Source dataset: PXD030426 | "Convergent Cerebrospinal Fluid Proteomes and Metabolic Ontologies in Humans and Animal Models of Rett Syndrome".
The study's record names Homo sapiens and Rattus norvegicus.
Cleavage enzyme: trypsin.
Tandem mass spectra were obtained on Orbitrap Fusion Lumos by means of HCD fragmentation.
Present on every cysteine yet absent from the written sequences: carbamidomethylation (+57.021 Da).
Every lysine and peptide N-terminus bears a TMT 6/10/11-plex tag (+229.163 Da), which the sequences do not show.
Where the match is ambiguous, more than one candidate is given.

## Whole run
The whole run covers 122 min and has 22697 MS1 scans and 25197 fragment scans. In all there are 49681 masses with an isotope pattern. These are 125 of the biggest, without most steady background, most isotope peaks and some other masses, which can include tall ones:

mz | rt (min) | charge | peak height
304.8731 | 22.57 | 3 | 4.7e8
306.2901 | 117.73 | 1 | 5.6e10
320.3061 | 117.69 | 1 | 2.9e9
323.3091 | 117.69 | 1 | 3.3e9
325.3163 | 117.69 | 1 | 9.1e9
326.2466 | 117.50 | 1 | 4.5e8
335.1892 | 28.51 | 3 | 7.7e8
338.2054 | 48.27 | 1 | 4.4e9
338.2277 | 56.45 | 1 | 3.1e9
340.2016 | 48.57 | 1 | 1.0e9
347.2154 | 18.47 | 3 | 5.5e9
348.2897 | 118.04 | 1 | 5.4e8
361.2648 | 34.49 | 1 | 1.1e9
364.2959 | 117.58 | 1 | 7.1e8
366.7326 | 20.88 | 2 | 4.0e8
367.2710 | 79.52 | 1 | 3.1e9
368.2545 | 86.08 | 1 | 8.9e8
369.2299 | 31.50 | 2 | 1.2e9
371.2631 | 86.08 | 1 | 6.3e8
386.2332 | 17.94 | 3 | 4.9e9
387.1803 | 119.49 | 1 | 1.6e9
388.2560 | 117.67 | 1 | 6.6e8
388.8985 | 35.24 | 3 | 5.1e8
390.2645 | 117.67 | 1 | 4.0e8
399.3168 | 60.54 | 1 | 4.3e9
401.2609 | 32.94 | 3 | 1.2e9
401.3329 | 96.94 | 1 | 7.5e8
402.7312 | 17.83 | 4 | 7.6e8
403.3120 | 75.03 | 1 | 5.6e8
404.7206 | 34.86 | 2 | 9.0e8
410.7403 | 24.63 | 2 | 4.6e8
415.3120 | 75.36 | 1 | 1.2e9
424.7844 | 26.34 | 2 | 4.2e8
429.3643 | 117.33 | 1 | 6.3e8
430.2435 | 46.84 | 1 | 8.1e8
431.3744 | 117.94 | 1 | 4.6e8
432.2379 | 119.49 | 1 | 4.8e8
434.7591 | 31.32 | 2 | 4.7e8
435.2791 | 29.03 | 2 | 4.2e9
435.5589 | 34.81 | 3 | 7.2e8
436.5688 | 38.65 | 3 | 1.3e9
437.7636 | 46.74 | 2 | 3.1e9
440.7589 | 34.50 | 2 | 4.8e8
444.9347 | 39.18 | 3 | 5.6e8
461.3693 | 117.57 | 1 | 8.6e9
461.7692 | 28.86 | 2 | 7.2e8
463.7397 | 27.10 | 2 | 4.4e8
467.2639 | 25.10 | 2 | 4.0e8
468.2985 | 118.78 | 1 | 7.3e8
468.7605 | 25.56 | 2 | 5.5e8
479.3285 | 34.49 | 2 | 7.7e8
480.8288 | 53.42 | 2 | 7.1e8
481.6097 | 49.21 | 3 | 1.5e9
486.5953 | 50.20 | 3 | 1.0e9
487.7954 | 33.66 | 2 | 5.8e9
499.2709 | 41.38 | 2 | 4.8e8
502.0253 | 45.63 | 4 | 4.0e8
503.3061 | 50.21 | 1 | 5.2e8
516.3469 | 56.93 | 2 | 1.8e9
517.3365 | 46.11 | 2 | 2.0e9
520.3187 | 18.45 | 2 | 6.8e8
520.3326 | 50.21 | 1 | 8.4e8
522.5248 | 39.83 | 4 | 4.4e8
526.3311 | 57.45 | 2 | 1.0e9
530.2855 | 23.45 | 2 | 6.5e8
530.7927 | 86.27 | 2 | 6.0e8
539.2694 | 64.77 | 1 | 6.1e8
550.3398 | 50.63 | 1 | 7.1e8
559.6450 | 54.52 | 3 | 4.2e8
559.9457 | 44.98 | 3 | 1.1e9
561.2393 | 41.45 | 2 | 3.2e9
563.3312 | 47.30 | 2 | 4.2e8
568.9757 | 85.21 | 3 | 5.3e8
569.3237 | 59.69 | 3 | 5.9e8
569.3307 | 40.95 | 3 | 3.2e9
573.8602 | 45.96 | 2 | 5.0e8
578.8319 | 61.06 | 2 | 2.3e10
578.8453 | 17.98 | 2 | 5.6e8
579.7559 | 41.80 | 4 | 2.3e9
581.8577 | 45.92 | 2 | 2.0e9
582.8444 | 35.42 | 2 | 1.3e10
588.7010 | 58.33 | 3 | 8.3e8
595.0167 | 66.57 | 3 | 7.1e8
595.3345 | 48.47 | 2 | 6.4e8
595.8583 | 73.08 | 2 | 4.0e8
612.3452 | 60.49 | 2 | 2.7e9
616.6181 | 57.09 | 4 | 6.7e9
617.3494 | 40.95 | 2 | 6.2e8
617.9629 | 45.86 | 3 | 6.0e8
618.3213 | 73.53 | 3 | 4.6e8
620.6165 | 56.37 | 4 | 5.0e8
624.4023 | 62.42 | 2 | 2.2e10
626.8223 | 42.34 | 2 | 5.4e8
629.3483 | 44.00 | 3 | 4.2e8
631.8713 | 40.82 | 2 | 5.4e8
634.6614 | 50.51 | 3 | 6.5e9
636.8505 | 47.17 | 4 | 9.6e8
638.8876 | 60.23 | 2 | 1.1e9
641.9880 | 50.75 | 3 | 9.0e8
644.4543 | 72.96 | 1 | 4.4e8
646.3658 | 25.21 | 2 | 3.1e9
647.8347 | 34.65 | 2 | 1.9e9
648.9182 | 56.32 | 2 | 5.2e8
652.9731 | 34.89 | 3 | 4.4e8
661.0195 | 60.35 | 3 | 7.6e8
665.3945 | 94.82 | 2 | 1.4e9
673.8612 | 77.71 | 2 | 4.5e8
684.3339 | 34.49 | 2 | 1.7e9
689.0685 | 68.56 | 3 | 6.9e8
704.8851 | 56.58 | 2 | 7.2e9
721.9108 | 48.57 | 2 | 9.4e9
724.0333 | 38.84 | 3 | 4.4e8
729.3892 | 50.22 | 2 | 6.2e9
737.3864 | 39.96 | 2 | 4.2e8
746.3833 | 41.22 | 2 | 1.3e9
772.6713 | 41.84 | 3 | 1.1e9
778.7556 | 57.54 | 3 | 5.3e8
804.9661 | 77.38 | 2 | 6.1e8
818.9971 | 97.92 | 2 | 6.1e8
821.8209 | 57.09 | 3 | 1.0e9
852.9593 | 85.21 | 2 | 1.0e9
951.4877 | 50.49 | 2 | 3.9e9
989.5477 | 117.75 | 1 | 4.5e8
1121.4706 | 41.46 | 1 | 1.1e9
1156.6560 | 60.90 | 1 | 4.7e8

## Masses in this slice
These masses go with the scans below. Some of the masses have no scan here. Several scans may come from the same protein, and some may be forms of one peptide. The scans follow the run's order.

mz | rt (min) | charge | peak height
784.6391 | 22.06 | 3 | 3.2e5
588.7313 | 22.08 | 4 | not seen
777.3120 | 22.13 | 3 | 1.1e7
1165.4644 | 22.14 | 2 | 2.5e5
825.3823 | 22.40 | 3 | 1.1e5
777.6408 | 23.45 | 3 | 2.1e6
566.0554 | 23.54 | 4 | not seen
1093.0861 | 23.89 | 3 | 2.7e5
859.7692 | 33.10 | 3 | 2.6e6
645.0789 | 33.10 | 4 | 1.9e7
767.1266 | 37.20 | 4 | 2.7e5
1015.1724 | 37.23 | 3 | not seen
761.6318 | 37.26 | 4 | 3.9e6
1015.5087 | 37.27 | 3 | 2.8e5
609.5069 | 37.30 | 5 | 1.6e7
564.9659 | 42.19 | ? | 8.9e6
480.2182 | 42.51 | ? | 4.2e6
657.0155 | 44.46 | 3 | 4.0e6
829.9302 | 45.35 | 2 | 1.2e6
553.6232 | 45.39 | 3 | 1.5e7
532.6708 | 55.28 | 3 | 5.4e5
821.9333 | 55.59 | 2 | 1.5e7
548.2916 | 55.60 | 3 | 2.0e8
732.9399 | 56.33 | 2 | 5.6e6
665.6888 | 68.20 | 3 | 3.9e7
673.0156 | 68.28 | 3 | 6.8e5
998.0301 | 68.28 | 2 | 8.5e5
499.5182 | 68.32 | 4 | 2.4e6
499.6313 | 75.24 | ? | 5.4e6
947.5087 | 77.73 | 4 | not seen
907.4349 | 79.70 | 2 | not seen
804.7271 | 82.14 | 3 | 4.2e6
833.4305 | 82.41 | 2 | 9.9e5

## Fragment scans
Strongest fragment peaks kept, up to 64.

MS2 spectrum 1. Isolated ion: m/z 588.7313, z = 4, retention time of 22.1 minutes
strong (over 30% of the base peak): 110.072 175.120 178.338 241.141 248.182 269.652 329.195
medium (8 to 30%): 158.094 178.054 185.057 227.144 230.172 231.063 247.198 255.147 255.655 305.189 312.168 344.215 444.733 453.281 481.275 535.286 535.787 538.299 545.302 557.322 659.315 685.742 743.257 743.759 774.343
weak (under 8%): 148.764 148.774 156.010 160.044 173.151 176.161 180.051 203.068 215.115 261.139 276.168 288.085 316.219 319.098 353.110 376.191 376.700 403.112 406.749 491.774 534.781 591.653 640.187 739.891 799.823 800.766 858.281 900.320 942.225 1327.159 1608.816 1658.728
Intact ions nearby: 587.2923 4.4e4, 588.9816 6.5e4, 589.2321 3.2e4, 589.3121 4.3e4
Peptide call: NHGVDDDGDDDGDDGGTDGPR, carrying a sodium ion in place of a proton (+21.982 Da) at an undetermined site (highly likely)
From: SPARC-like protein 1 (SPARCL1, Q14515, Homo sapiens)
Annotated peaks: {"110.07": "H immonium", "158.09": "y(1)-NH3", "175.12": "y(1)", "203.07": "int(DD-CO)", "230.17": "intact tag", "231.06": "int(DD)", "241.14": "b(2)^2", "255.15": "y(2)-NH3", "261.14": "b(3)-NH3^2", "269.65": "b(3)^2", "288.09": "int(DDG)", "312.17": "y(3)-NH3", "316.22": "a(1)", "329.20": "y(3)", "344.22": "b(1)", "376.70": "b(5)^2", "403.11": "int(DDDG)", "453.28": "a(2)", "481.28": "b(2)", "538.30": "b(3)", "659.32": "y(7)", "685.74": "y(14)^2", "743.26": "y(15)^2", "743.76": "y(15)^2 M+1", "774.34": "y(8)", "800.77": "y(16)^2", "858.28": "y(17)^2"}

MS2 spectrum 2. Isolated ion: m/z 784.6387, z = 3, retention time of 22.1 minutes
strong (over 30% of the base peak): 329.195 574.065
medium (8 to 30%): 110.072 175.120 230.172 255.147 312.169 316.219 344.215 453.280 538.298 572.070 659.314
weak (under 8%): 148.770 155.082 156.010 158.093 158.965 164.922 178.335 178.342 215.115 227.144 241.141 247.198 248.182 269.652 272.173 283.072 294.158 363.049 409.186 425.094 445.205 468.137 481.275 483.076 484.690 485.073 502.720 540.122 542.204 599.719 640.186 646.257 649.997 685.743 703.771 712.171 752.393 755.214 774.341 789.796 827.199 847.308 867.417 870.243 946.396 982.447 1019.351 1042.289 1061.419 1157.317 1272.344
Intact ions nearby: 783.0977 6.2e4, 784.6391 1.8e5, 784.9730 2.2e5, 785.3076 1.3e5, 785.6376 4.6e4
Same neutral mass as scan 1, at another charge and at about the same time. Shared peaks include scan 1's b(2)^2, b(3), b(3)^2, y(1), y(3), y(7), y(8) and y(14)^2.
Peptide call: NHGVDDDGDDDGDDGGTDGPR, carrying a sodium ion in place of a proton (+21.982 Da) at an undetermined site (highly likely)
From: SPARC-like protein 1 (SPARCL1, Q14515, Homo sapiens)
Annotated peaks: {"110.07": "H immonium", "155.08": "int(GP)", "158.09": "y(1)-NH3", "175.12": "y(1)", "230.17": "intact tag", "241.14": "b(2)^2", "255.15": "y(2)-NH3", "269.65": "b(3)^2", "272.17": "y(2)", "294.16": "int(HGV)", "312.17": "y(3)-NH3", "316.22": "a(1)", "329.20": "y(3)", "344.22": "b(1)", "409.19": "int(HGVD)", "425.09": "int(DDGD[+21.9819])", "453.28": "a(2)", "481.28": "b(2)", "538.30": "b(3)", "646.26": "b(10)^2", "659.31": "y(7)", "685.74": "y(14)^2", "703.77": "b(11)^2", "752.39": "b(5)", "774.34": "y(8)", "789.80": "b(13)^2", "847.31": "b(14)^2", "867.42": "b(6)", "946.40": "y(10)", "982.45": "b(7)", "1061.42": "y(11)"}

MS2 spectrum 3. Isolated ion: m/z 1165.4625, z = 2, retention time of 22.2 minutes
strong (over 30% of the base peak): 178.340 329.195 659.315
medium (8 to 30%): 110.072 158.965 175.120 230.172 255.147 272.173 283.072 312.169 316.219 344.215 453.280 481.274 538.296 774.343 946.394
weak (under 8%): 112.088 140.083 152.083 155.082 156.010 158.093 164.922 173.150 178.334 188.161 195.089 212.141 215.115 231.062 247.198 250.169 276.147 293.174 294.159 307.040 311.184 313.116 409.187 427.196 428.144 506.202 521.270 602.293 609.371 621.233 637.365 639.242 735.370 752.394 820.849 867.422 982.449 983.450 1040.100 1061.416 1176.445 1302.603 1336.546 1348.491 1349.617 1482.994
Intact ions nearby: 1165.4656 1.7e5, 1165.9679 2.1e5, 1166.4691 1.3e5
Relative to scan 2, this peptide measures about 21.98 Da lighter. Recurring here: that scan's b(7), y(1), y(2), y(3), y(7), y(8), y(10) and y(11).
Peptide call: NHGVDDDGDDDGDDGGTDGPR (almost certain)
From: SPARC-like protein 1 (SPARCL1, Q14515, Homo sapiens)
Annotated peaks: {"110.07": "H immonium", "112.09": "R-NH3 immonium", "155.08": "int(GP)", "158.09": "y(1)-NH3", "175.12": "y(1)", "195.09": "int(HG)", "230.17": "intact tag", "231.06": "int(DD)", "255.15": "y(2)-NH3", "272.17": "y(2)", "294.16": "int(HGV)", "311.18": "y(3)-H2O", "312.17": "y(3)-NH3", "316.22": "a(1)", "329.20": "y(3)", "344.22": "b(1)", "409.19": "int(HGVD)", "427.20": "y(4)-NH3", "453.28": "a(2)", "481.27": "b(2)", "521.27": "b(3)-NH3", "538.30": "b(3)", "602.29": "y(6)", "609.37": "a(4)", "637.37": "b(4)", "659.32": "y(7)", "735.37": "b(5)-NH3", "752.39": "b(5)", "774.34": "y(8)", "867.42": "b(6)", "946.39": "y(10)", "982.45": "b(7)", "983.45": "b(7) M+1", "1061.42": "y(11)", "1176.45": "y(12)", "1348.49": "y(14)"}

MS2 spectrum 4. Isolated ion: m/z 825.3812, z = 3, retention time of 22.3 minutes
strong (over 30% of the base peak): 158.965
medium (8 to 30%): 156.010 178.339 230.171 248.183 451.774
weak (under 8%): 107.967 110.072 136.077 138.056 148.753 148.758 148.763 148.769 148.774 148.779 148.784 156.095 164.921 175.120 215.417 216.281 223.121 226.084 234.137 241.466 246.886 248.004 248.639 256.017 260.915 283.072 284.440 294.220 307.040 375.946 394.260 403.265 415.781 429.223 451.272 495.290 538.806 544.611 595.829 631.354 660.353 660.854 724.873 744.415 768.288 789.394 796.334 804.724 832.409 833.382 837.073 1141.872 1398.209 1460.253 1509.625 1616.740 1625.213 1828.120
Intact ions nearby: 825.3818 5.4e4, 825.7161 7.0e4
Peptide call: KAEN[+0.9840]SSNEEETSSEGNM[+15.9949]R (almost certain)
From: SPARC-like protein 1 (SPARCL1, Q14515, Homo sapiens)
Annotated peaks: {"175.12": "y(1)", "230.17": "intact tag", "294.22": "b(1)^2", "394.26": "b(3)^2", "429.22": "y(4)-CH4SO", "451.77": "b(4)^2", "495.29": "b(5)^2", "538.81": "b(6)^2", "595.83": "b(7)^2", "660.35": "b(8)^2", "660.85": "b(8)^2 M+1", "724.87": "b(9)^2", "789.39": "b(10)^2", "796.33": "y(7)", "833.38": "y(8)-CH4SO"}

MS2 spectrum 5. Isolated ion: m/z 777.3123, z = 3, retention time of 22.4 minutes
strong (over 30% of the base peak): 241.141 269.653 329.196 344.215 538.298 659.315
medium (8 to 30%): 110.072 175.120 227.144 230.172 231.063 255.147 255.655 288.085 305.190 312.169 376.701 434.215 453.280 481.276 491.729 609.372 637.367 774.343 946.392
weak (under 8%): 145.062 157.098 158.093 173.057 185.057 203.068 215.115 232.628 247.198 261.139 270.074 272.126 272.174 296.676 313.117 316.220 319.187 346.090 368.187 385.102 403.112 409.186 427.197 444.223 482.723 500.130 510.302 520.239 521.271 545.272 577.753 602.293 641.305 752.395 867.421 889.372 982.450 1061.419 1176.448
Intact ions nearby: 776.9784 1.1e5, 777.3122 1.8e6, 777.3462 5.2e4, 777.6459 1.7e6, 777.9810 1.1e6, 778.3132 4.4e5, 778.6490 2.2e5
Same neutral mass as scan 3, in a different charge state and at about the same time. The peaks in common include that scan's y(2), y(3), y(6), y(7), y(8), y(10), y(11) and y(12).
Peptide call: NHGVDDDGDDDGDDGGTDGPR (almost certain)
From: SPARC-like protein 1 (SPARCL1, Q14515, Homo sapiens)
Annotated peaks: {"110.07": "H immonium", "145.06": "int(DG-CO)", "157.10": "int(GV)", "158.09": "y(1)-NH3", "173.06": "int(DG)", "175.12": "y(1)", "203.07": "int(DD-CO)", "230.17": "intact tag", "231.06": "int(DD)", "232.63": "b(2)-NH3^2", "241.14": "b(2)^2", "255.15": "y(2)-NH3", "261.14": "b(3)-NH3^2", "269.65": "b(3)^2", "272.13": "int(GVD)", "272.17": "y(2)", "288.09": "int(DDG)", "312.17": "y(3)-NH3", "316.22": "a(1)", "319.19": "b(4)^2", "329.20": "y(3)", "344.22": "b(1)", "346.09": "int(DDD)", "368.19": "b(5)-NH3^2", "376.70": "b(5)^2", "403.11": "int(DDDG)", "409.19": "int(HGVD)", "427.20": "y(4)-NH3", "434.22": "b(6)^2", "444.22": "y(4)", "453.28": "a(2)", "481.28": "b(2)", "482.72": "b(7)-H2O^2", "491.73": "b(7)^2", "510.30": "a(3)", "520.24": "b(8)^2", "521.27": "b(3)-NH3", "538.30": "b(3)", "545.27": "y(5)", "577.75": "b(9)^2", "602.29": "y(6)", "609.37": "a(4)", "637.37": "b(4)", "641.31": "y(7)-H2O", "659.32": "y(7)", "752.40": "b(5)", "774.34": "y(8)", "867.42": "b(6)", "889.37": "y(9)", "946.39": "y(10)", "982.45": "b(7)", "1061.42": "y(11)", "1176.45": "y(12)"}

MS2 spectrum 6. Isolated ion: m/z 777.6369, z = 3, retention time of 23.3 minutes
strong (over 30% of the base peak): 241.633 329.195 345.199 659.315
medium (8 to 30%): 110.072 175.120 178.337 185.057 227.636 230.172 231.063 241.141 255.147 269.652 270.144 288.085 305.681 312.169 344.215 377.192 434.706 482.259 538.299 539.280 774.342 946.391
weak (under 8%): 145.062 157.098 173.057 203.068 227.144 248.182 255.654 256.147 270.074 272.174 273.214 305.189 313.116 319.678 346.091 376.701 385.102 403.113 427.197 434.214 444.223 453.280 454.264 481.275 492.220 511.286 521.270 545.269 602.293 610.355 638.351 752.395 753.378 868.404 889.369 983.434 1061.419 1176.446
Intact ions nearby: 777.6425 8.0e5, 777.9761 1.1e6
Relative to scan 5, this peptide measures about 0.97 Da heavier. Recurring here: that scan's y(5), y(6), y(7), y(8), y(9), y(10), y(11) and y(12). Shifted by that mass, divided by the ion's charge: that scan's b(2) to 482.26, b(2)^2 to 241.63, b(3) to 539.28, b(3)^2 to 270.14, b(4) to 638.35.
Peptide call: N[+0.9840]HGVDDDGDDDGDDGGTDGPR (almost certain)
From: SPARC-like protein 1 (SPARCL1, Q14515, Homo sapiens)
Annotated peaks: {"110.07": "H immonium", "145.06": "int(DG-CO)", "157.10": "int(GV)", "173.06": "int(DG)", "175.12": "y(1)", "203.07": "int(DD-CO)", "230.17": "intact tag", "231.06": "int(DD)", "241.63": "b(2)^2", "255.15": "y(2)-NH3", "270.14": "b(3)^2", "272.17": "y(2)", "288.09": "int(DDG)", "312.17": "y(3)-NH3", "319.68": "b(4)^2", "329.20": "y(3)", "345.20": "b(1)", "346.09": "int(DDD)", "377.19": "b(5)^2", "403.11": "int(DDDG)", "427.20": "y(4)-NH3", "434.71": "b(6)^2", "444.22": "y(4)", "454.26": "a(2)", "482.26": "b(2)", "492.22": "b(7)^2", "511.29": "a(3)", "521.27": "b(3)-H2O", "539.28": "b(3)", "545.27": "y(5)", "602.29": "y(6)", "610.36": "a(4)", "638.35": "b(4)", "659.32": "y(7)", "753.38": "b(5)", "774.34": "y(8)", "868.40": "b(6)", "889.37": "y(9)", "946.39": "y(10)", "983.43": "b(7)", "1061.42": "y(11)", "1176.45": "y(12)"}

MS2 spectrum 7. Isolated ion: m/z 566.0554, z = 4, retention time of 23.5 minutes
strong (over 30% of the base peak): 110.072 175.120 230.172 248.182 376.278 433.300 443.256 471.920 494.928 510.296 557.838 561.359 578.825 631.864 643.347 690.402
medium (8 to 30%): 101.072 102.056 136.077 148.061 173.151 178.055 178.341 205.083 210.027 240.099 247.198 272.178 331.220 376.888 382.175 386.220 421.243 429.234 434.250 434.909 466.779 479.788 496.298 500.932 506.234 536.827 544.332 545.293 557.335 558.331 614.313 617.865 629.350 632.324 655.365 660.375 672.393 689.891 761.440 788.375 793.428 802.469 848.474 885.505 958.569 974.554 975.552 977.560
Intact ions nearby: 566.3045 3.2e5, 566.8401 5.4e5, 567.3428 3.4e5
Peptide call: SKEESHEQSAEQGK (almost certain)
From: SPARC-like protein 1 (SPARCL1, Q14515, Homo sapiens)
Annotated peaks: {"101.07": "Q immonium", "102.06": "E immonium", "110.07": "H immonium", "230.17": "intact tag", "376.28": "y(1)", "386.22": "b(6)^3", "429.23": "b(7)^3", "433.30": "y(2)", "466.78": "b(4)^2", "471.92": "b(8)^3", "500.93": "b(9)^3", "510.30": "b(5)^2", "544.33": "y(3)-NH3", "561.36": "y(3)", "578.83": "b(6)^2", "643.35": "b(7)^2", "672.39": "y(4)-H2O", "690.40": "y(4)", "761.44": "y(5)", "848.47": "y(6)"}

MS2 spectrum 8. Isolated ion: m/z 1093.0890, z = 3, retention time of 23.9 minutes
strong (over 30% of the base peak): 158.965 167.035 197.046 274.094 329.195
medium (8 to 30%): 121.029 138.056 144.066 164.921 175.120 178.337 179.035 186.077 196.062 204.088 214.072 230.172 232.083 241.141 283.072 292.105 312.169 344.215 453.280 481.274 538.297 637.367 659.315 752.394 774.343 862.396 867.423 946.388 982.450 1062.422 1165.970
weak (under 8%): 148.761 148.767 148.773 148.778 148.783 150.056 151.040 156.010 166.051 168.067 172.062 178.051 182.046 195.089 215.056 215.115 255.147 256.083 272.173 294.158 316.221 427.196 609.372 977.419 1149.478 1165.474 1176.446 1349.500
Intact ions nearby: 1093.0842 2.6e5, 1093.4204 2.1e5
Peptide call: NHGVDDDGDDDGDDGGT[+947.3230]DGPR (highly likely)
From: SPARC-like protein 1 (SPARCL1, Q14515, Homo sapiens)
Annotated peaks: {"138.06": "oxonium HexNAc fragment", "144.07": "oxonium HexNAc fragment", "168.07": "oxonium HexNAc-2H2O", "175.12": "y(1)", "186.08": "oxonium HexNAc-H2O", "195.09": "int(HG)", "204.09": "oxonium HexNAc", "230.17": "intact tag", "241.14": "b(2)^2", "255.15": "y(2)-NH3", "272.17": "y(2)", "274.09": "oxonium NeuAc-H2O", "292.11": "oxonium NeuAc", "294.16": "int(HGV)", "312.17": "y(3)-NH3", "316.22": "a(1)", "329.20": "y(3)", "344.22": "b(1)", "427.20": "y(4)-NH3", "453.28": "a(2)", "481.27": "b(2)", "538.30": "b(3)", "609.37": "a(4)", "637.37": "b(4)", "659.32": "y(7)", "752.39": "b(5)", "774.34": "y(8)", "867.42": "b(6)", "946.39": "y(10)", "982.45": "b(7)", "1165.47": "Y0^2", "1165.97": "Y0^2 M+1", "1176.45": "y(12)"}

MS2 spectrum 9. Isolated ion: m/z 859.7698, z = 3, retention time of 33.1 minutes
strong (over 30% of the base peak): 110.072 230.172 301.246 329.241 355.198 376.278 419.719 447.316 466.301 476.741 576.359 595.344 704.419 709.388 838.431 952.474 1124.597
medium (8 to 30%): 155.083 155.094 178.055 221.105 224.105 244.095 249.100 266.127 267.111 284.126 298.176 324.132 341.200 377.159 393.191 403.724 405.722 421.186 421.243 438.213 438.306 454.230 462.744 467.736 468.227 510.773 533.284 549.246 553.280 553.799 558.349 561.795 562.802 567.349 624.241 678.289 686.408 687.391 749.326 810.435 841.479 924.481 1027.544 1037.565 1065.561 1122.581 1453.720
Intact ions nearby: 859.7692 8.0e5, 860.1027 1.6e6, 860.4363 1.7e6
Peptide call: VHENENIGTTEPGEHQEAK (almost certain)
From: SPARC-like protein 1 (SPARCL1, Q14515, Homo sapiens)
Annotated peaks: {"110.07": "H immonium", "155.08": "int(PG)", "230.17": "intact tag", "244.10": "int(EN)", "249.10": "int(HE-H2O)", "266.13": "int(HQ)", "267.11": "int(HE)", "284.13": "int(EPG)", "298.18": "b(3)^2", "301.25": "a(1)", "324.13": "int(GEH)", "329.24": "b(1)", "355.20": "b(4)^2", "376.28": "y(1)", "419.72": "b(5)^2", "421.19": "int(PGEH)", "421.24": "y(5)^2", "438.31": "a(2)", "447.32": "y(2)", "466.30": "b(2)", "467.74": "b(6)-H2O^2", "468.23": "b(6)-NH3^2", "476.74": "b(6)^2", "533.28": "b(7)^2", "549.25": "int(PGEHQ)", "553.28": "b(8)-NH3^2", "553.80": "y(8)-H2O^2", "558.35": "y(3)-H2O", "561.80": "b(8)^2", "562.80": "y(8)^2", "567.35": "a(3)", "576.36": "y(3)", "595.34": "b(3)", "678.29": "int(PGEHQE)", "686.41": "y(4)-H2O", "687.39": "y(4)-NH3", "704.42": "y(4)", "709.39": "b(4)", "810.44": "a(5)", "838.43": "b(5)", "841.48": "y(5)", "924.48": "a(6)", "952.47": "b(6)", "1027.54": "y(7)", "1037.57": "a(7)", "1065.56": "b(7)", "1122.58": "b(8)", "1124.60": "y(8)", "1453.72": "b(11)"}

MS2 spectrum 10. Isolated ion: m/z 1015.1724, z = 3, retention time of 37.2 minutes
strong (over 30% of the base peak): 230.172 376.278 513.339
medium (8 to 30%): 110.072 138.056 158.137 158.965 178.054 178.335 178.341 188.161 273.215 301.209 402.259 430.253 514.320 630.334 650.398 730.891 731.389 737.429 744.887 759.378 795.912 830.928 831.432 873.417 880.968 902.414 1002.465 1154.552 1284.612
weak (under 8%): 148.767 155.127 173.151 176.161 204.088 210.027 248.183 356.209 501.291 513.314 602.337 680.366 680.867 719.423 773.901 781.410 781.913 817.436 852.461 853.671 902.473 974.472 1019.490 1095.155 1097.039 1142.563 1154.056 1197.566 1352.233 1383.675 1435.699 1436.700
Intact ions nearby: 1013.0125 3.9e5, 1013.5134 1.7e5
Peptide call: AEAEENEKETAVSTEDDSHHK (almost certain)
From: SPARC-like protein 1 (SPARCL1, Q14515, Homo sapiens)
Annotated peaks: {"110.07": "H immonium", "230.17": "intact tag", "273.22": "a(1)", "301.21": "b(1)", "376.28": "y(1)", "402.26": "a(2)", "430.25": "b(2)", "501.29": "b(3)", "513.34": "y(2)", "602.34": "a(4)", "630.33": "b(4)", "650.40": "y(3)", "680.37": "b(8)^2", "680.87": "b(8)^2 M+1", "719.42": "y(4)-H2O", "737.43": "y(4)", "744.89": "b(9)^2", "759.38": "b(5)", "830.93": "b(11)^2", "831.43": "b(11)^2 M+1", "852.46": "y(5)", "873.42": "b(6)", "974.47": "a(7)", "1002.47": "b(7)", "1154.06": "b(17)^2", "1154.55": "b(17)^2 M+1", "1197.57": "y(8)", "1284.61": "y(9)", "1383.68": "y(10)", "1436.70": "y(11)-H2O"}

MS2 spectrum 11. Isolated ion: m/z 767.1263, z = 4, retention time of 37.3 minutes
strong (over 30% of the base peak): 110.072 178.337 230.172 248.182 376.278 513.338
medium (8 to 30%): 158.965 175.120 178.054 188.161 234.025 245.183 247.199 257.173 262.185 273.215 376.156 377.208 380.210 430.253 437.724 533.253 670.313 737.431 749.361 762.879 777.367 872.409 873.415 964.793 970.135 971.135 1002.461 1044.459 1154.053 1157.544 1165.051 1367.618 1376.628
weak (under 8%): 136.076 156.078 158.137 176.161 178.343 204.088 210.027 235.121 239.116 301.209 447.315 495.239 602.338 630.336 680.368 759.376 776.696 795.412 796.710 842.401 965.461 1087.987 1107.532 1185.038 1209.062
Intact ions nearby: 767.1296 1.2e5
Compared with scan 10, this peptide measures about 21.98 Da heavier. The peaks in common include scan 10's b(4), b(5), b(6), b(7), b(8)^2, y(1), y(2) and y(4). Shifted by that mass, divided by the ion's charge: scan 10's b(17)^2 to 1165.05.
Peptide call: AEAEENEKETAVSTEDDSHHK plus a sodium ion in place of a proton (+21.982 Da), site not determined (highly likely)
From: SPARC-like protein 1 (SPARCL1, Q14515, Homo sapiens)
Annotated peaks: {"110.07": "H immonium", "230.17": "intact tag", "257.17": "y(2)^2", "273.22": "a(1)", "301.21": "b(1)", "376.28": "y(1)", "430.25": "b(2)", "495.24": "y(6)^2", "513.34": "y(2)", "602.34": "a(4)", "630.34": "b(4)", "680.37": "b(8)^2", "737.43": "y(4)", "759.38": "b(5)", "762.88": "precursor-NH3^4", "795.41": "b(10)^2", "873.42": "b(6)", "1002.46": "b(7)", "1107.53": "b(16)^2", "1165.05": "b(17)^2"}

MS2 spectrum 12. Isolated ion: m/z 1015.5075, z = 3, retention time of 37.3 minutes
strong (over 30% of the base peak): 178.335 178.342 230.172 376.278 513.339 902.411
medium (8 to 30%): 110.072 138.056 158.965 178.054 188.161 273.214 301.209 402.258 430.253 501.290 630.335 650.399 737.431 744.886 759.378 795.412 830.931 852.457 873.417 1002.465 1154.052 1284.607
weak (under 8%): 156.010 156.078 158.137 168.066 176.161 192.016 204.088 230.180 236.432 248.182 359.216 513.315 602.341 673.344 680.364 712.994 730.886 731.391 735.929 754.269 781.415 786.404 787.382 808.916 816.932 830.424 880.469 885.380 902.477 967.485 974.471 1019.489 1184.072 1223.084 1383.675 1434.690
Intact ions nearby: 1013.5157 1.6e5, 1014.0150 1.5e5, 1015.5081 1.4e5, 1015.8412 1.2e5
Peptide call: AEAEENEKETAVSTEDDSHHK via the M+1 peak (almost certain)
From: SPARC-like protein 1 (SPARCL1, Q14515, Homo sapiens)
Annotated peaks: {"110.07": "H immonium", "230.17": "intact tag", "273.21": "a(1)", "301.21": "b(1)", "376.28": "y(1)", "402.26": "a(2)", "430.25": "b(2)", "501.29": "b(3)", "513.34": "y(2)", "602.34": "a(4)", "630.34": "b(4)", "650.40": "y(3)", "680.36": "b(8)^2", "737.43": "y(4)", "744.89": "b(9)^2", "759.38": "b(5)", "786.40": "b(10)-H2O^2", "795.41": "b(10)^2", "830.93": "b(11)^2", "852.46": "y(5)", "873.42": "b(6)", "880.47": "b(12)^2", "967.49": "y(6)", "974.47": "a(7)", "1002.47": "b(7)", "1154.05": "b(17)^2", "1284.61": "y(9)", "1383.68": "y(10)"}

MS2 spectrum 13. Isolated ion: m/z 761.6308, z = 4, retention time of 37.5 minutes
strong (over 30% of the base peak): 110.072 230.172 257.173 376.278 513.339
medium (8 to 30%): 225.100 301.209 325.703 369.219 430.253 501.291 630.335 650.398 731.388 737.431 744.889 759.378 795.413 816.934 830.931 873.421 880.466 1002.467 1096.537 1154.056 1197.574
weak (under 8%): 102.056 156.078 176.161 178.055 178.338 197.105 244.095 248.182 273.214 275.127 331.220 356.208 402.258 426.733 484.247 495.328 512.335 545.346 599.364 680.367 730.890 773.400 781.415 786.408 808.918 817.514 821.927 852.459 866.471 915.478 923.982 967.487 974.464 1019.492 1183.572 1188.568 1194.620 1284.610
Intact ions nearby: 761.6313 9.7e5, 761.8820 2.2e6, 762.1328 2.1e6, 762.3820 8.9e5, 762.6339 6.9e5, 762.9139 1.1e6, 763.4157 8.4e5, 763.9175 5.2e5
Same neutral mass as scan 10, at another charge and at about the same time. The peaks in common include that scan's b(17)^2, y(1), y(2), y(3), y(4), y(5), y(8) and y(9).
Peptide call: AEAEENEKETAVSTEDDSHHK (almost certain)
From: SPARC-like protein 1 (SPARCL1, Q14515, Homo sapiens)
Annotated peaks: {"102.06": "E immonium", "110.07": "H immonium", "197.11": "int(SH-CO)", "225.10": "int(SH)", "230.17": "intact tag", "244.10": "int(EN)", "257.17": "y(2)^2", "273.21": "a(1)", "275.13": "int(HH)", "301.21": "b(1)", "325.70": "y(3)^2", "369.22": "y(4)^2", "376.28": "y(1)", "402.26": "a(2)", "426.73": "y(5)^2", "430.25": "b(2)", "484.25": "y(6)^2", "495.33": "y(2)-H2O", "501.29": "b(3)", "513.34": "y(2)", "630.34": "b(4)", "650.40": "y(3)", "680.37": "b(8)^2", "731.39": "a(5)", "737.43": "y(4)", "744.89": "b(9)^2", "759.38": "b(5)", "786.41": "b(10)-H2O^2", "795.41": "b(10)^2", "821.93": "b(11)-H2O^2", "830.93": "b(11)^2", "852.46": "y(5)", "873.42": "b(6)", "880.47": "b(12)^2", "923.98": "b(13)^2", "967.49": "y(6)", "974.46": "a(7)", "1002.47": "b(7)", "1096.54": "y(7)", "1154.06": "b(17)^2", "1188.57": "b(18)-H2O^2", "1197.57": "y(8)", "1284.61": "y(9)"}

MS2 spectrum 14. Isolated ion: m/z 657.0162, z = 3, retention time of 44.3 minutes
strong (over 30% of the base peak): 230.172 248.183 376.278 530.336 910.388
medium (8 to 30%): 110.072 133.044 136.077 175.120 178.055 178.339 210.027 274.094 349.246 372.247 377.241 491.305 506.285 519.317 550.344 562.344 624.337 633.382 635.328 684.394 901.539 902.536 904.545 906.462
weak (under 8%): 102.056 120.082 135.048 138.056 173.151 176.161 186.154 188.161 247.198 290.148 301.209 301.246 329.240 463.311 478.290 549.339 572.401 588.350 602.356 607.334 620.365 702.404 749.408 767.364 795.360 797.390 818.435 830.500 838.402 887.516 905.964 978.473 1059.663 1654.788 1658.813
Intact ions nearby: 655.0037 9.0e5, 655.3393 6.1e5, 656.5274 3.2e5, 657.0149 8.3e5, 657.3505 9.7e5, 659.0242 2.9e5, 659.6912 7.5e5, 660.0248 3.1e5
Peptide call: FEECDPNKDK (almost certain)
From: SPARC-like protein 1 (SPARCL1, Q14515, Homo sapiens)
Annotated peaks: {"102.06": "E immonium", "120.08": "F immonium", "133.04": "C(cam) immonium", "230.17": "intact tag", "349.25": "a(1)", "376.28": "y(1)", "377.24": "b(1)", "478.29": "a(2)", "491.31": "y(2)", "506.29": "b(2)", "530.34": "y(5)^2", "607.33": "a(3)", "635.33": "b(3)", "684.39": "int(DPNK)", "767.36": "a(4)", "795.36": "b(4)", "797.39": "b(9)^2", "910.39": "b(5)", "1059.66": "y(5)"}

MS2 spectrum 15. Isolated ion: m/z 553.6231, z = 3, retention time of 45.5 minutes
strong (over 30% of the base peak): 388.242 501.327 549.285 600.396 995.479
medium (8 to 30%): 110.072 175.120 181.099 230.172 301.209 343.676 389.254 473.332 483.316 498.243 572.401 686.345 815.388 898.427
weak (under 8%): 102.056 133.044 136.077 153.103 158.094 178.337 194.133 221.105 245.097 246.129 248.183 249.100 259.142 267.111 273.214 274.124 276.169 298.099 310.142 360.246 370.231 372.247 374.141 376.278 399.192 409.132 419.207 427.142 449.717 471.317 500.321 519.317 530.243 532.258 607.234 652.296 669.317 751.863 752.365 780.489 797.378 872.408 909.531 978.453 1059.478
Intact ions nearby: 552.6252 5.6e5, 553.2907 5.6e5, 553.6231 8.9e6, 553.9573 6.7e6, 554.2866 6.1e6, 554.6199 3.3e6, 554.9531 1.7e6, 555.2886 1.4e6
Peptide call: ASLVPM[+15.9949]EHCITR (almost certain)
From: SPARC-like protein 1 (SPARCL1, Q14515, Homo sapiens)
Annotated peaks: {"102.06": "E immonium", "110.07": "H immonium", "133.04": "C(cam) immonium", "158.09": "y(1)-NH3", "175.12": "y(1)", "230.17": "intact tag", "245.10": "int(PM[+15.9949])", "246.13": "int(CI-CO)", "249.10": "int(EH-H2O)", "259.14": "y(2)-NH3", "267.11": "int(EH)", "273.21": "a(1)", "274.12": "int(CI)", "276.17": "y(2)", "298.10": "int(HC)", "301.21": "b(1)", "343.68": "y(5)^2", "360.25": "a(2)", "370.23": "b(2)-H2O", "374.14": "int(PM[+15.9949]E)", "388.24": "b(2)", "389.25": "y(3)", "399.19": "y(6)-H2O^2", "409.13": "int(EHC-H2O)", "427.14": "int(EHC)", "473.33": "a(3)", "483.32": "b(3)-H2O", "498.24": "y(8)-CH4SO^2", "501.33": "b(3)", "530.24": "y(8)^2", "532.26": "y(4)-NH3", "549.29": "y(4)", "572.40": "a(4)", "600.40": "b(4)", "669.32": "y(5)-NH3", "686.35": "y(5)", "780.49": "b(6)-CH4SO", "797.38": "y(6)-H2O", "815.39": "y(6)", "898.43": "y(7)-CH4SO", "909.53": "b(7)-CH4SO", "995.48": "y(8)-CH4SO", "1059.48": "y(8)"}

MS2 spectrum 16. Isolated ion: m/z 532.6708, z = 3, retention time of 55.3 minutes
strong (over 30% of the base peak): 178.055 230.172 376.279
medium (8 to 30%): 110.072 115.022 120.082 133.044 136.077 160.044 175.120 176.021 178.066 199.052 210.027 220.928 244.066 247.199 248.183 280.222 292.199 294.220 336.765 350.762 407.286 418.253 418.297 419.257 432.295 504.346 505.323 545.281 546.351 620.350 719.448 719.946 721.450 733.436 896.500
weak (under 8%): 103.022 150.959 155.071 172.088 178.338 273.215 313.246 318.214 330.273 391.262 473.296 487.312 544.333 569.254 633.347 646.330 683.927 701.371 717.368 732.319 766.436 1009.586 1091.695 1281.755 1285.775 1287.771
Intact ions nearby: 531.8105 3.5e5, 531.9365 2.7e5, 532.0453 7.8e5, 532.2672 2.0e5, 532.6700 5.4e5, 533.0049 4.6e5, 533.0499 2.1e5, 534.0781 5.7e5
Peptide call: KIYLDEK (almost certain)
From: SPARC-like protein 1 (SPARCL1, Q14515, Homo sapiens)
Annotated peaks: {"136.08": "Y immonium", "230.17": "intact tag", "294.22": "b(1)^2", "350.76": "b(2)^2", "376.28": "y(1)", "432.30": "b(3)^2", "487.31": "y(2)-H2O", "505.32": "y(2)", "546.35": "b(5)^2", "620.35": "y(3)", "733.44": "y(4)", "896.50": "y(5)", "1009.59": "y(6)", "1091.70": "b(5)"}

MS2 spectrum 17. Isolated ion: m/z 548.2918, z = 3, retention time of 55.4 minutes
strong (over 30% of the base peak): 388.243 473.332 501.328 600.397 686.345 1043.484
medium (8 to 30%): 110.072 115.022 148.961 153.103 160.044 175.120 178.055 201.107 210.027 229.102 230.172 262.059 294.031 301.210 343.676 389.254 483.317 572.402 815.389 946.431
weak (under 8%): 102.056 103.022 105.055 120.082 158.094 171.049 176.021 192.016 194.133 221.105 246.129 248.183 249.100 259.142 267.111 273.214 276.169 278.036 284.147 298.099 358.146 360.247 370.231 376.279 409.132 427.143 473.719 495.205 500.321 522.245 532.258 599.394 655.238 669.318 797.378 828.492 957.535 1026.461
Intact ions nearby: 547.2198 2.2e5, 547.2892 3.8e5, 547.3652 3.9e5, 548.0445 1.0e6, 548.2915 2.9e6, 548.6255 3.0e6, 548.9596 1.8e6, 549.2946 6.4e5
Compared with scan 15, the neutral mass is about 15.99 Da lighter. The peaks in common include scan 15's b(3), b(4), y(1), y(2), y(3), y(5), y(5)^2 and y(6). Shifted by that mass, divided by the ion's charge: scan 15's y(8) to 1043.48, y(8)^2 to 522.25.
Peptide call: ASLVPMEHCITR (almost certain)
From: SPARC-like protein 1 (SPARCL1, Q14515, Homo sapiens)
Annotated peaks: {"102.06": "E immonium", "110.07": "H immonium", "158.09": "y(1)-NH3", "175.12": "y(1)", "201.11": "int(PM-CO)", "229.10": "int(PM)", "230.17": "intact tag", "249.10": "int(EH-H2O)", "259.14": "y(2)-NH3", "267.11": "int(EH)", "273.21": "a(1)", "276.17": "y(2)", "298.10": "int(HC)", "301.21": "b(1)", "343.68": "y(5)^2", "358.15": "int(PME)", "360.25": "a(2)", "370.23": "b(2)-H2O", "388.24": "b(2)", "389.25": "y(3)", "409.13": "int(EHC-H2O)", "427.14": "int(EHC)", "473.33": "a(3)", "473.72": "y(7)^2", "483.32": "b(3)-H2O", "495.21": "int(PMEH)", "501.33": "b(3)", "522.25": "y(8)^2", "532.26": "y(4)-NH3", "572.40": "a(4)", "600.40": "b(4)", "655.24": "int(PMEHC)", "669.32": "y(5)-NH3", "686.35": "y(5)", "797.38": "y(6)-H2O", "815.39": "y(6)", "828.49": "b(6)", "946.43": "y(7)", "957.54": "b(7)", "1026.46": "y(8)-NH3", "1043.48": "y(8)"}

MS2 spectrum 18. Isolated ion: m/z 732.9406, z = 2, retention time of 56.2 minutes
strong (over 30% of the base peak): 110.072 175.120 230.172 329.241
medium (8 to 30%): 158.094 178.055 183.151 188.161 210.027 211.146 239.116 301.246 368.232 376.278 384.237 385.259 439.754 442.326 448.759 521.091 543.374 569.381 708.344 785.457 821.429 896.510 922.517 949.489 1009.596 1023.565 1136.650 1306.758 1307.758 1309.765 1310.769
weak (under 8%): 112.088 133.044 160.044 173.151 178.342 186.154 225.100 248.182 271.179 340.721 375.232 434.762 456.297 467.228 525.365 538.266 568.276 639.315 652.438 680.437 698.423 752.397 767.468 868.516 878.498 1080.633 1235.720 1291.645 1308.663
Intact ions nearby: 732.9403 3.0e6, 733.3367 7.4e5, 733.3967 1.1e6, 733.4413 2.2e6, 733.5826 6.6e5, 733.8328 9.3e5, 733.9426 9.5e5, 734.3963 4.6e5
Peptide call: VLTHSELAPLR (almost certain)
From: SPARC-like protein 1 (SPARCL1, Q14515, Homo sapiens)
Annotated peaks: {"110.07": "H immonium", "112.09": "R-NH3 immonium", "158.09": "y(1)-NH3", "175.12": "y(1)", "183.15": "int(PL-CO)", "211.15": "int(PL)", "225.10": "int(HS)", "230.17": "intact tag", "239.12": "int(TH)", "271.18": "y(2)-NH3", "301.25": "a(1)", "329.24": "b(1)", "368.23": "y(3)-NH3", "375.23": "b(5)-H2O^2", "384.24": "b(5)^2", "385.26": "y(3)", "439.75": "b(6)-H2O^2", "442.33": "b(2)", "448.76": "b(6)^2", "456.30": "y(4)", "467.23": "int(HSEL)", "525.37": "b(3)-H2O", "543.37": "b(3)", "569.38": "y(5)", "652.44": "a(4)", "680.44": "b(4)", "698.42": "y(6)", "767.47": "b(5)", "785.46": "y(7)", "868.52": "a(6)", "878.50": "b(6)-H2O", "896.51": "b(6)", "922.52": "y(8)", "1009.60": "b(7)", "1023.57": "y(9)", "1080.63": "b(8)", "1136.65": "y(10)"}

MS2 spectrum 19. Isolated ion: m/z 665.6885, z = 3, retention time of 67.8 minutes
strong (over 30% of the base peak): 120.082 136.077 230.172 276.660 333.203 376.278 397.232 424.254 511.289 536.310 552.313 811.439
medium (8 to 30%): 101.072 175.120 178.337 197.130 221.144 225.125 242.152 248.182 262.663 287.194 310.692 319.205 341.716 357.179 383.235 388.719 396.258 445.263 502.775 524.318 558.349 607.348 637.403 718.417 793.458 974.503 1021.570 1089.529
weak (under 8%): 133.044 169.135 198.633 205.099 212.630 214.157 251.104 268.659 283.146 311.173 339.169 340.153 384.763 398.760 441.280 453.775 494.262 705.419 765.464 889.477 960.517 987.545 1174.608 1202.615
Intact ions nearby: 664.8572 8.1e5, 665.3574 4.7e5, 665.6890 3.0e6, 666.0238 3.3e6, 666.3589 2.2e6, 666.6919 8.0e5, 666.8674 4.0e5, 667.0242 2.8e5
Peptide call: GHQLQLDYFGACK (almost certain)
From: SPARC-like protein 1 (SPARCL1, Q14515, Homo sapiens)
Annotated peaks: {"101.07": "Q immonium", "120.08": "F immonium", "133.04": "C(cam) immonium", "136.08": "Y immonium", "205.10": "int(FG)", "212.63": "b(2)^2", "214.16": "int(QL-CO)", "230.17": "intact tag", "242.15": "int(QL)", "268.66": "y(2)^2", "276.66": "b(3)^2", "287.19": "b(1)", "333.20": "b(4)^2", "357.18": "int(QLD)", "376.28": "y(1)", "388.72": "b(5)-NH3^2", "396.26": "a(2)", "397.23": "b(5)^2", "424.25": "b(2)", "445.26": "b(6)-NH3^2", "453.78": "b(6)^2", "502.78": "b(7)-NH3^2", "511.29": "b(7)^2", "524.32": "a(3)", "536.31": "y(2)", "552.31": "b(3)", "607.35": "y(3)", "765.46": "a(5)", "793.46": "b(5)", "811.44": "y(5)", "974.50": "y(6)", "1021.57": "b(7)", "1089.53": "y(7)", "1202.62": "y(8)"}

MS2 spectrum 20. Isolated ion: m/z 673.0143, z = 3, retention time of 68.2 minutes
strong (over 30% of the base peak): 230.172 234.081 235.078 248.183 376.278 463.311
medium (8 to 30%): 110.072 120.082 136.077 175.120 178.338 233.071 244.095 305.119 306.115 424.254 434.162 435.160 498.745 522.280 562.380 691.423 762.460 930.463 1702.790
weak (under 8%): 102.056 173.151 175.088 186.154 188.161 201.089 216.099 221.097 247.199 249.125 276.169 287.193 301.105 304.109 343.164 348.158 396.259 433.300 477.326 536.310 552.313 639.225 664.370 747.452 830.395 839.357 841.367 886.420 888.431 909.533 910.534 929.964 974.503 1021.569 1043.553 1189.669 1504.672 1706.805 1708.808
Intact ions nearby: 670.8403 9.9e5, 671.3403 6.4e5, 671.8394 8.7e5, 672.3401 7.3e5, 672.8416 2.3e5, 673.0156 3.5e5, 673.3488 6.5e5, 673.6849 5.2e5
Relative to scan 19, the neutral mass is about 21.98 Da heavier. Shared peaks include scan 19's b(1), b(2), b(3), y(1), y(2) and y(6). Shifted by that mass, divided by the ion's charge: scan 19's b(7) to 1043.55, b(7)^2 to 522.28.
Peptide call: GHQLQLDYFGACK with a sodium ion in place of a proton (+21.982 Da); the site is not settled (highly likely)
From: SPARC-like protein 1 (SPARCL1, Q14515, Homo sapiens)
Annotated peaks: {"110.07": "H immonium", "120.08": "F immonium", "136.08": "Y immonium", "230.17": "intact tag", "287.19": "b(1)", "376.28": "y(1)", "396.26": "a(2)", "424.25": "b(2)", "522.28": "b(7)^2", "536.31": "y(2)", "552.31": "b(3)", "664.37": "y(4)", "974.50": "y(6)", "1043.55": "b(7)"}

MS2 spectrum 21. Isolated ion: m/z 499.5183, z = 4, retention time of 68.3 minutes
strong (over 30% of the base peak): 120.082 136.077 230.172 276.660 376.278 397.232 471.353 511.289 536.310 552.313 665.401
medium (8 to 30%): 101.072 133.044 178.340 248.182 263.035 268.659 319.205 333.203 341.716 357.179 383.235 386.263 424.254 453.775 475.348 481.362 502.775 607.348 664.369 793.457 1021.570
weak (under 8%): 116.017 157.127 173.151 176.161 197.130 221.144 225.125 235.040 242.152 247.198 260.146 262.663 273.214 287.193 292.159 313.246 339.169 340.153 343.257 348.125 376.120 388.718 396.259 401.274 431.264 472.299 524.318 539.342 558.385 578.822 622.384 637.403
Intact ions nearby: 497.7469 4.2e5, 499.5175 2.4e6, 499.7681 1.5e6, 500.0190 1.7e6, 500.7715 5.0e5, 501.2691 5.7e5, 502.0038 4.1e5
Same neutral mass as scan 19, in a different charge state. The peaks in common include scan 19's b(5)^2, b(6)^2, b(7), b(7)^2, y(1), y(2), y(2)^2 and y(3).
Peptide call: GHQLQLDYFGACK (almost certain)
From: SPARC-like protein 1 (SPARCL1, Q14515, Homo sapiens)
Annotated peaks: {"101.07": "Q immonium", "120.08": "F immonium", "133.04": "C(cam) immonium", "136.08": "Y immonium", "230.17": "intact tag", "242.15": "int(QL)", "260.15": "y(2)-NH3^2", "268.66": "y(2)^2", "276.66": "b(3)^2", "287.19": "b(1)", "333.20": "b(4)^2", "357.18": "int(QLD)", "376.28": "y(1)", "388.72": "b(5)-NH3^2", "396.26": "a(2)", "397.23": "b(5)^2", "424.25": "b(2)", "453.78": "b(6)^2", "502.78": "b(7)-NH3^2", "511.29": "b(7)^2", "524.32": "a(3)", "536.31": "y(2)", "552.31": "b(3)", "607.35": "y(3)", "637.40": "a(4)", "664.37": "y(4)", "665.40": "b(4)", "793.46": "b(5)", "1021.57": "b(7)"}

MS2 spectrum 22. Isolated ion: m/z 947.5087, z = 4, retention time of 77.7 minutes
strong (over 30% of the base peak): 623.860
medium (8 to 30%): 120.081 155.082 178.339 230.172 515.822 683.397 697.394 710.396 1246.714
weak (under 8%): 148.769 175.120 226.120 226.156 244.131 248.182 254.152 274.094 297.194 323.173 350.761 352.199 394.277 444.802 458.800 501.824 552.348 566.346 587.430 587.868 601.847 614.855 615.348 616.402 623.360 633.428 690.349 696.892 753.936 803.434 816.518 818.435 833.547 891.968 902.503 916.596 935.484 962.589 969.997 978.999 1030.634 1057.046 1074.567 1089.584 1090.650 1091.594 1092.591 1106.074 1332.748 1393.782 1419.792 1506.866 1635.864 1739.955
Peptide call: KLSENTDFLAPGVSSFTDSNQQESITKR (almost certain)
From: SPARC-like protein 1 (SPARCL1, Q14515, Homo sapiens)
Annotated peaks: {"120.08": "F immonium", "155.08": "int(PG)", "175.12": "y(1)", "226.12": "int(APG)", "230.17": "intact tag", "244.13": "int(GVS)", "254.15": "int(PGV)", "350.76": "b(2)^2", "394.28": "b(3)^2", "458.80": "b(4)^2", "515.82": "b(5)^2", "566.35": "b(6)^2", "587.43": "b(1)", "614.86": "b(7)-H2O^2", "615.35": "b(7)-NH3^2", "616.40": "y(3)-NH3", "623.86": "b(7)^2", "633.43": "y(3)", "697.39": "b(8)^2", "710.40": "y(10)^2", "753.94": "b(9)^2", "816.52": "y(5)-NH3", "818.44": "y(12)^2", "833.55": "y(5)", "891.97": "y(13)^2", "916.60": "b(4)", "935.48": "y(14)^2", "962.59": "y(6)", "970.00": "y(15)-H2O^2", "979.00": "y(15)^2", "1030.63": "b(5)", "1057.05": "y(17)^2", "1090.65": "y(7)", "1246.71": "b(7)", "1332.75": "y(9)", "1393.78": "b(8)", "1419.79": "y(10)", "1506.87": "b(9)", "1635.86": "y(12)"}

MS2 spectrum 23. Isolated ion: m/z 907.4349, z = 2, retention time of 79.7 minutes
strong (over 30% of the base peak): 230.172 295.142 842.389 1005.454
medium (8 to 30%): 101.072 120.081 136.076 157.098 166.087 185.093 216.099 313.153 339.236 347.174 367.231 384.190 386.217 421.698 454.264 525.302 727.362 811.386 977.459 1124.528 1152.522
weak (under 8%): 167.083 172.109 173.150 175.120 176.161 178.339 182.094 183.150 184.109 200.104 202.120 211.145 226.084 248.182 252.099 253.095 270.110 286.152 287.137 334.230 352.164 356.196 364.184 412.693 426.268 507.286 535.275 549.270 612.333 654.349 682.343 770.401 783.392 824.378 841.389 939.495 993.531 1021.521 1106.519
Peptide call: HSASDDYFIPSQAF (almost certain)
From: SPARC-like protein 1 (SPARCL1, Q14515, Homo sapiens)
Annotated peaks: {"101.07": "Q immonium", "120.08": "F immonium", "136.08": "Y immonium", "157.10": "int(PS-CO)", "166.09": "y(1)", "167.08": "int(PS-H2O)", "172.11": "int(QA-CO)", "183.15": "int(IP-CO)", "185.09": "int(PS)", "200.10": "int(QA)", "211.15": "int(IP)", "216.10": "int(SQ)", "230.17": "intact tag", "287.14": "int(SQA)", "295.14": "int(PSQ-H2O)", "313.15": "int(PSQ)", "339.24": "a(1)", "347.17": "y(3)-H2O", "367.23": "b(1)", "384.19": "int(PSQA)", "426.27": "a(2)", "454.26": "b(2)", "507.29": "b(3)-H2O", "525.30": "b(3)", "549.27": "y(5)", "612.33": "b(4)", "727.36": "b(5)", "824.38": "b(6)-H2O", "842.39": "b(6)", "977.46": "a(7)", "1005.45": "b(7)", "1124.53": "a(8)", "1152.52": "b(8)"}

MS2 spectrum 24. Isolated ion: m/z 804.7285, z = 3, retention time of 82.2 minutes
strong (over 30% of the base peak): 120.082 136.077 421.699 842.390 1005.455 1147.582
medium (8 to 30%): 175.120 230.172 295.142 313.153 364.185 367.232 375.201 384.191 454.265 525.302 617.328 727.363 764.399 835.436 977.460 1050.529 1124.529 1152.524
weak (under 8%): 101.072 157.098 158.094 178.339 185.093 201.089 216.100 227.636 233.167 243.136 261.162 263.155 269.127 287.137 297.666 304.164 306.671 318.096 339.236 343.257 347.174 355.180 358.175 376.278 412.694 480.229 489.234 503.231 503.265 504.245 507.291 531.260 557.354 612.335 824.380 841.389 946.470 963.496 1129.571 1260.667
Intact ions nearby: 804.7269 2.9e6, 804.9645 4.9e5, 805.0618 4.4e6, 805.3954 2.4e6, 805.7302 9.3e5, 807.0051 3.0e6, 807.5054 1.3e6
Against scan 23, this peptide measures about 598.31 Da heavier. Shared peaks include that scan's b(1), b(2), b(3), b(4), b(5), b(6), b(7) and b(8). Shifted by that mass: that scan's y(1) to 764.40 (y(6) here), y(5) to 1147.58 (y(10) here).
Peptide call: HSASDDYFIPSQAFLEAER (almost certain)
From: SPARC-like protein 1 (SPARCL1, Q14515, Homo sapiens)
Annotated peaks: {"101.07": "Q immonium", "120.08": "F immonium", "136.08": "Y immonium", "157.10": "int(PS-CO)", "158.09": "y(1)-NH3", "175.12": "y(1)", "185.09": "int(PS)", "201.09": "int(EA)", "216.10": "int(SQ)", "227.64": "b(2)^2", "230.17": "intact tag", "233.17": "int(FI-CO)", "243.14": "int(LE)", "261.16": "int(FI)", "263.16": "b(3)^2", "287.14": "y(2)-NH3", "295.14": "int(PSQ-H2O)", "297.67": "b(4)-H2O^2", "304.16": "y(2)", "306.67": "b(4)^2", "313.15": "int(PSQ)", "318.10": "int(SDD)", "339.24": "a(1)", "347.17": "int(QAF)", "355.18": "b(5)-H2O^2", "358.18": "y(3)-NH3", "364.19": "b(5)^2", "367.23": "b(1)", "375.20": "y(3)", "384.19": "int(PSQA)", "412.69": "b(6)-H2O^2", "421.70": "b(6)^2", "454.27": "b(2)", "503.23": "b(7)^2", "504.25": "y(4)", "507.29": "b(3)-H2O", "525.30": "b(3)", "531.26": "int(PSQAF)", "612.34": "b(4)", "617.33": "y(5)", "727.36": "b(5)", "764.40": "y(6)", "824.38": "b(6)-H2O", "835.44": "y(7)", "842.39": "b(6)", "946.47": "y(8)-NH3", "963.50": "y(8)", "977.46": "a(7)", "1005.46": "b(7)", "1050.53": "y(9)", "1124.53": "a(8)", "1129.57": "y(10)-H2O", "1147.58": "y(10)", "1152.52": "b(8)", "1260.67": "y(11)"}

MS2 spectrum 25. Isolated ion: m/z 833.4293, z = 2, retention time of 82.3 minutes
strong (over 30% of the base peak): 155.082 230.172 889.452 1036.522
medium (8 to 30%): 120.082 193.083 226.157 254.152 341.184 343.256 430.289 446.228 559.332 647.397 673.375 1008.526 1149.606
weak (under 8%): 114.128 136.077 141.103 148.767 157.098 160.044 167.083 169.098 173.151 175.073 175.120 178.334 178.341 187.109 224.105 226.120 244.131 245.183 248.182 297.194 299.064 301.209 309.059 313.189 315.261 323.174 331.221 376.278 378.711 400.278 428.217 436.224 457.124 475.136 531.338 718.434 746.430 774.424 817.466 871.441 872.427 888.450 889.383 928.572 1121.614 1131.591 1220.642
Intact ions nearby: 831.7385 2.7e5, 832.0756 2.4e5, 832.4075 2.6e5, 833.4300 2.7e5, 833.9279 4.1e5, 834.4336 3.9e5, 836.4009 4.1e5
Peptide call: LSENTDFLAPGVSS (almost certain)
From: SPARC-like protein 1 (SPARCL1, Q14515, Homo sapiens)
Annotated peaks: {"120.08": "F immonium", "141.10": "int(AP-CO)", "155.08": "int(PG)", "157.10": "int(GV)", "169.10": "int(AP)", "175.07": "y(2)-H2O", "187.11": "int(VS)", "193.08": "y(2)", "226.12": "int(APG)", "230.17": "intact tag", "244.13": "int(GVS)", "254.15": "int(PGV)", "315.26": "a(1)", "341.18": "int(PGVS)", "343.26": "b(1)", "428.22": "y(5)-H2O", "430.29": "b(2)", "446.23": "y(5)", "531.34": "a(3)", "559.33": "b(3)", "673.38": "b(4)", "746.43": "a(5)", "774.42": "b(5)", "871.44": "b(6)-H2O", "872.43": "b(6)-NH3", "889.45": "b(6)", "1008.53": "a(7)", "1036.52": "b(7)", "1121.61": "a(8)", "1131.59": "b(8)-H2O", "1149.61": "b(8)", "1220.64": "b(9)"}

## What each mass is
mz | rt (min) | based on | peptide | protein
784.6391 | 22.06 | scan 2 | NHGVDDDGDDDGDDGGTDGPR + a sodium ion in place of a proton (+21.982 Da) (site open) | SPARCL1
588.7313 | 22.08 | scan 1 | NHGVDDDGDDDGDDGGTDGPR, carrying a sodium ion in place of a proton (+21.982 Da) at an undetermined site | SPARCL1
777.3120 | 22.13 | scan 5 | NHGVDDDGDDDGDDGGTDGPR | SPARCL1
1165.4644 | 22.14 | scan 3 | NHGVDDDGDDDGDDGGTDGPR | SPARCL1
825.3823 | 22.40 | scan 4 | KAEN[+0.9840]SSNEEETSSEGNM[+15.9949]R | SPARCL1
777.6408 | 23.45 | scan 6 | N[+0.9840]HGVDDDGDDDGDDGGTDGPR | SPARCL1
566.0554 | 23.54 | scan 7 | SKEESHEQSAEQGK | SPARCL1
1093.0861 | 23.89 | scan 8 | NHGVDDDGDDDGDDGGT[+947.3230]DGPR | SPARCL1
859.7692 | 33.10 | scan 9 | VHENENIGTTEPGEHQEAK | SPARCL1
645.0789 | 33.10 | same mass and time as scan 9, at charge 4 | VHENENIGTTEPGEHQEAK | SPARCL1
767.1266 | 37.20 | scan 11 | AEAEENEKETAVSTEDDSHHK plus a sodium ion in place of a proton (+21.982 Da), site not determined | SPARCL1
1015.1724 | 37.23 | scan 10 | AEAEENEKETAVSTEDDSHHK | SPARCL1
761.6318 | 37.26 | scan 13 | AEAEENEKETAVSTEDDSHHK | SPARCL1
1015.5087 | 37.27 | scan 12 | AEAEENEKETAVSTEDDSHHK via the M+1 peak | SPARCL1
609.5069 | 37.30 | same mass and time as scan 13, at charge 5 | AEAEENEKETAVSTEDDSHHK | SPARCL1
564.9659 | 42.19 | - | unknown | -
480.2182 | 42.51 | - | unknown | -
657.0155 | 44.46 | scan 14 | FEECDPNKDK | SPARCL1
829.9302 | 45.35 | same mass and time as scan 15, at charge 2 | ASLVPM[+15.9949]EHCITR | SPARCL1
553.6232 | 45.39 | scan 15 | ASLVPM[+15.9949]EHCITR | SPARCL1
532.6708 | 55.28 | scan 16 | KIYLDEK | SPARCL1
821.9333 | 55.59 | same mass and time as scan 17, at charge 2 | ASLVPMEHCITR | SPARCL1
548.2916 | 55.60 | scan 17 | ASLVPMEHCITR | SPARCL1
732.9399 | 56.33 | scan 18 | VLTHSELAPLR | SPARCL1
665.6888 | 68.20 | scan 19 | GHQLQLDYFGACK | SPARCL1
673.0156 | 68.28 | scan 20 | GHQLQLDYFGACK with a sodium ion in place of a proton (+21.982 Da); the site is not settled | SPARCL1
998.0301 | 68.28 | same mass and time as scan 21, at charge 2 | GHQLQLDYFGACK | SPARCL1
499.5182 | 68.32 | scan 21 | GHQLQLDYFGACK | SPARCL1
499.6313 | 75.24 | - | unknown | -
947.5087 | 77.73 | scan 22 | KLSENTDFLAPGVSSFTDSNQQESITKR | SPARCL1
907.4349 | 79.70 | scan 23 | HSASDDYFIPSQAF | SPARCL1
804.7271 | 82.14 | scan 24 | HSASDDYFIPSQAFLEAER | SPARCL1
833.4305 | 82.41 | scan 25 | LSENTDFLAPGVSS | SPARCL1

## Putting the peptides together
- Scans 1, 2, 3, 4, 5, 6, 7, 8, 9, 10, 11, 12, 13, 14, 15, 16, 17, 18, 19, 20, 21, 22, 23, 24 and 25: 14 peptides of SPARC-like protein 1 (SPARCL1, Q14515, Homo sapiens). These scans cover residues 47-67, 76-89, 133-160, 334-373, 390-426, 498-510, 559-565, 607-629 and 631-640 of its 664 residues.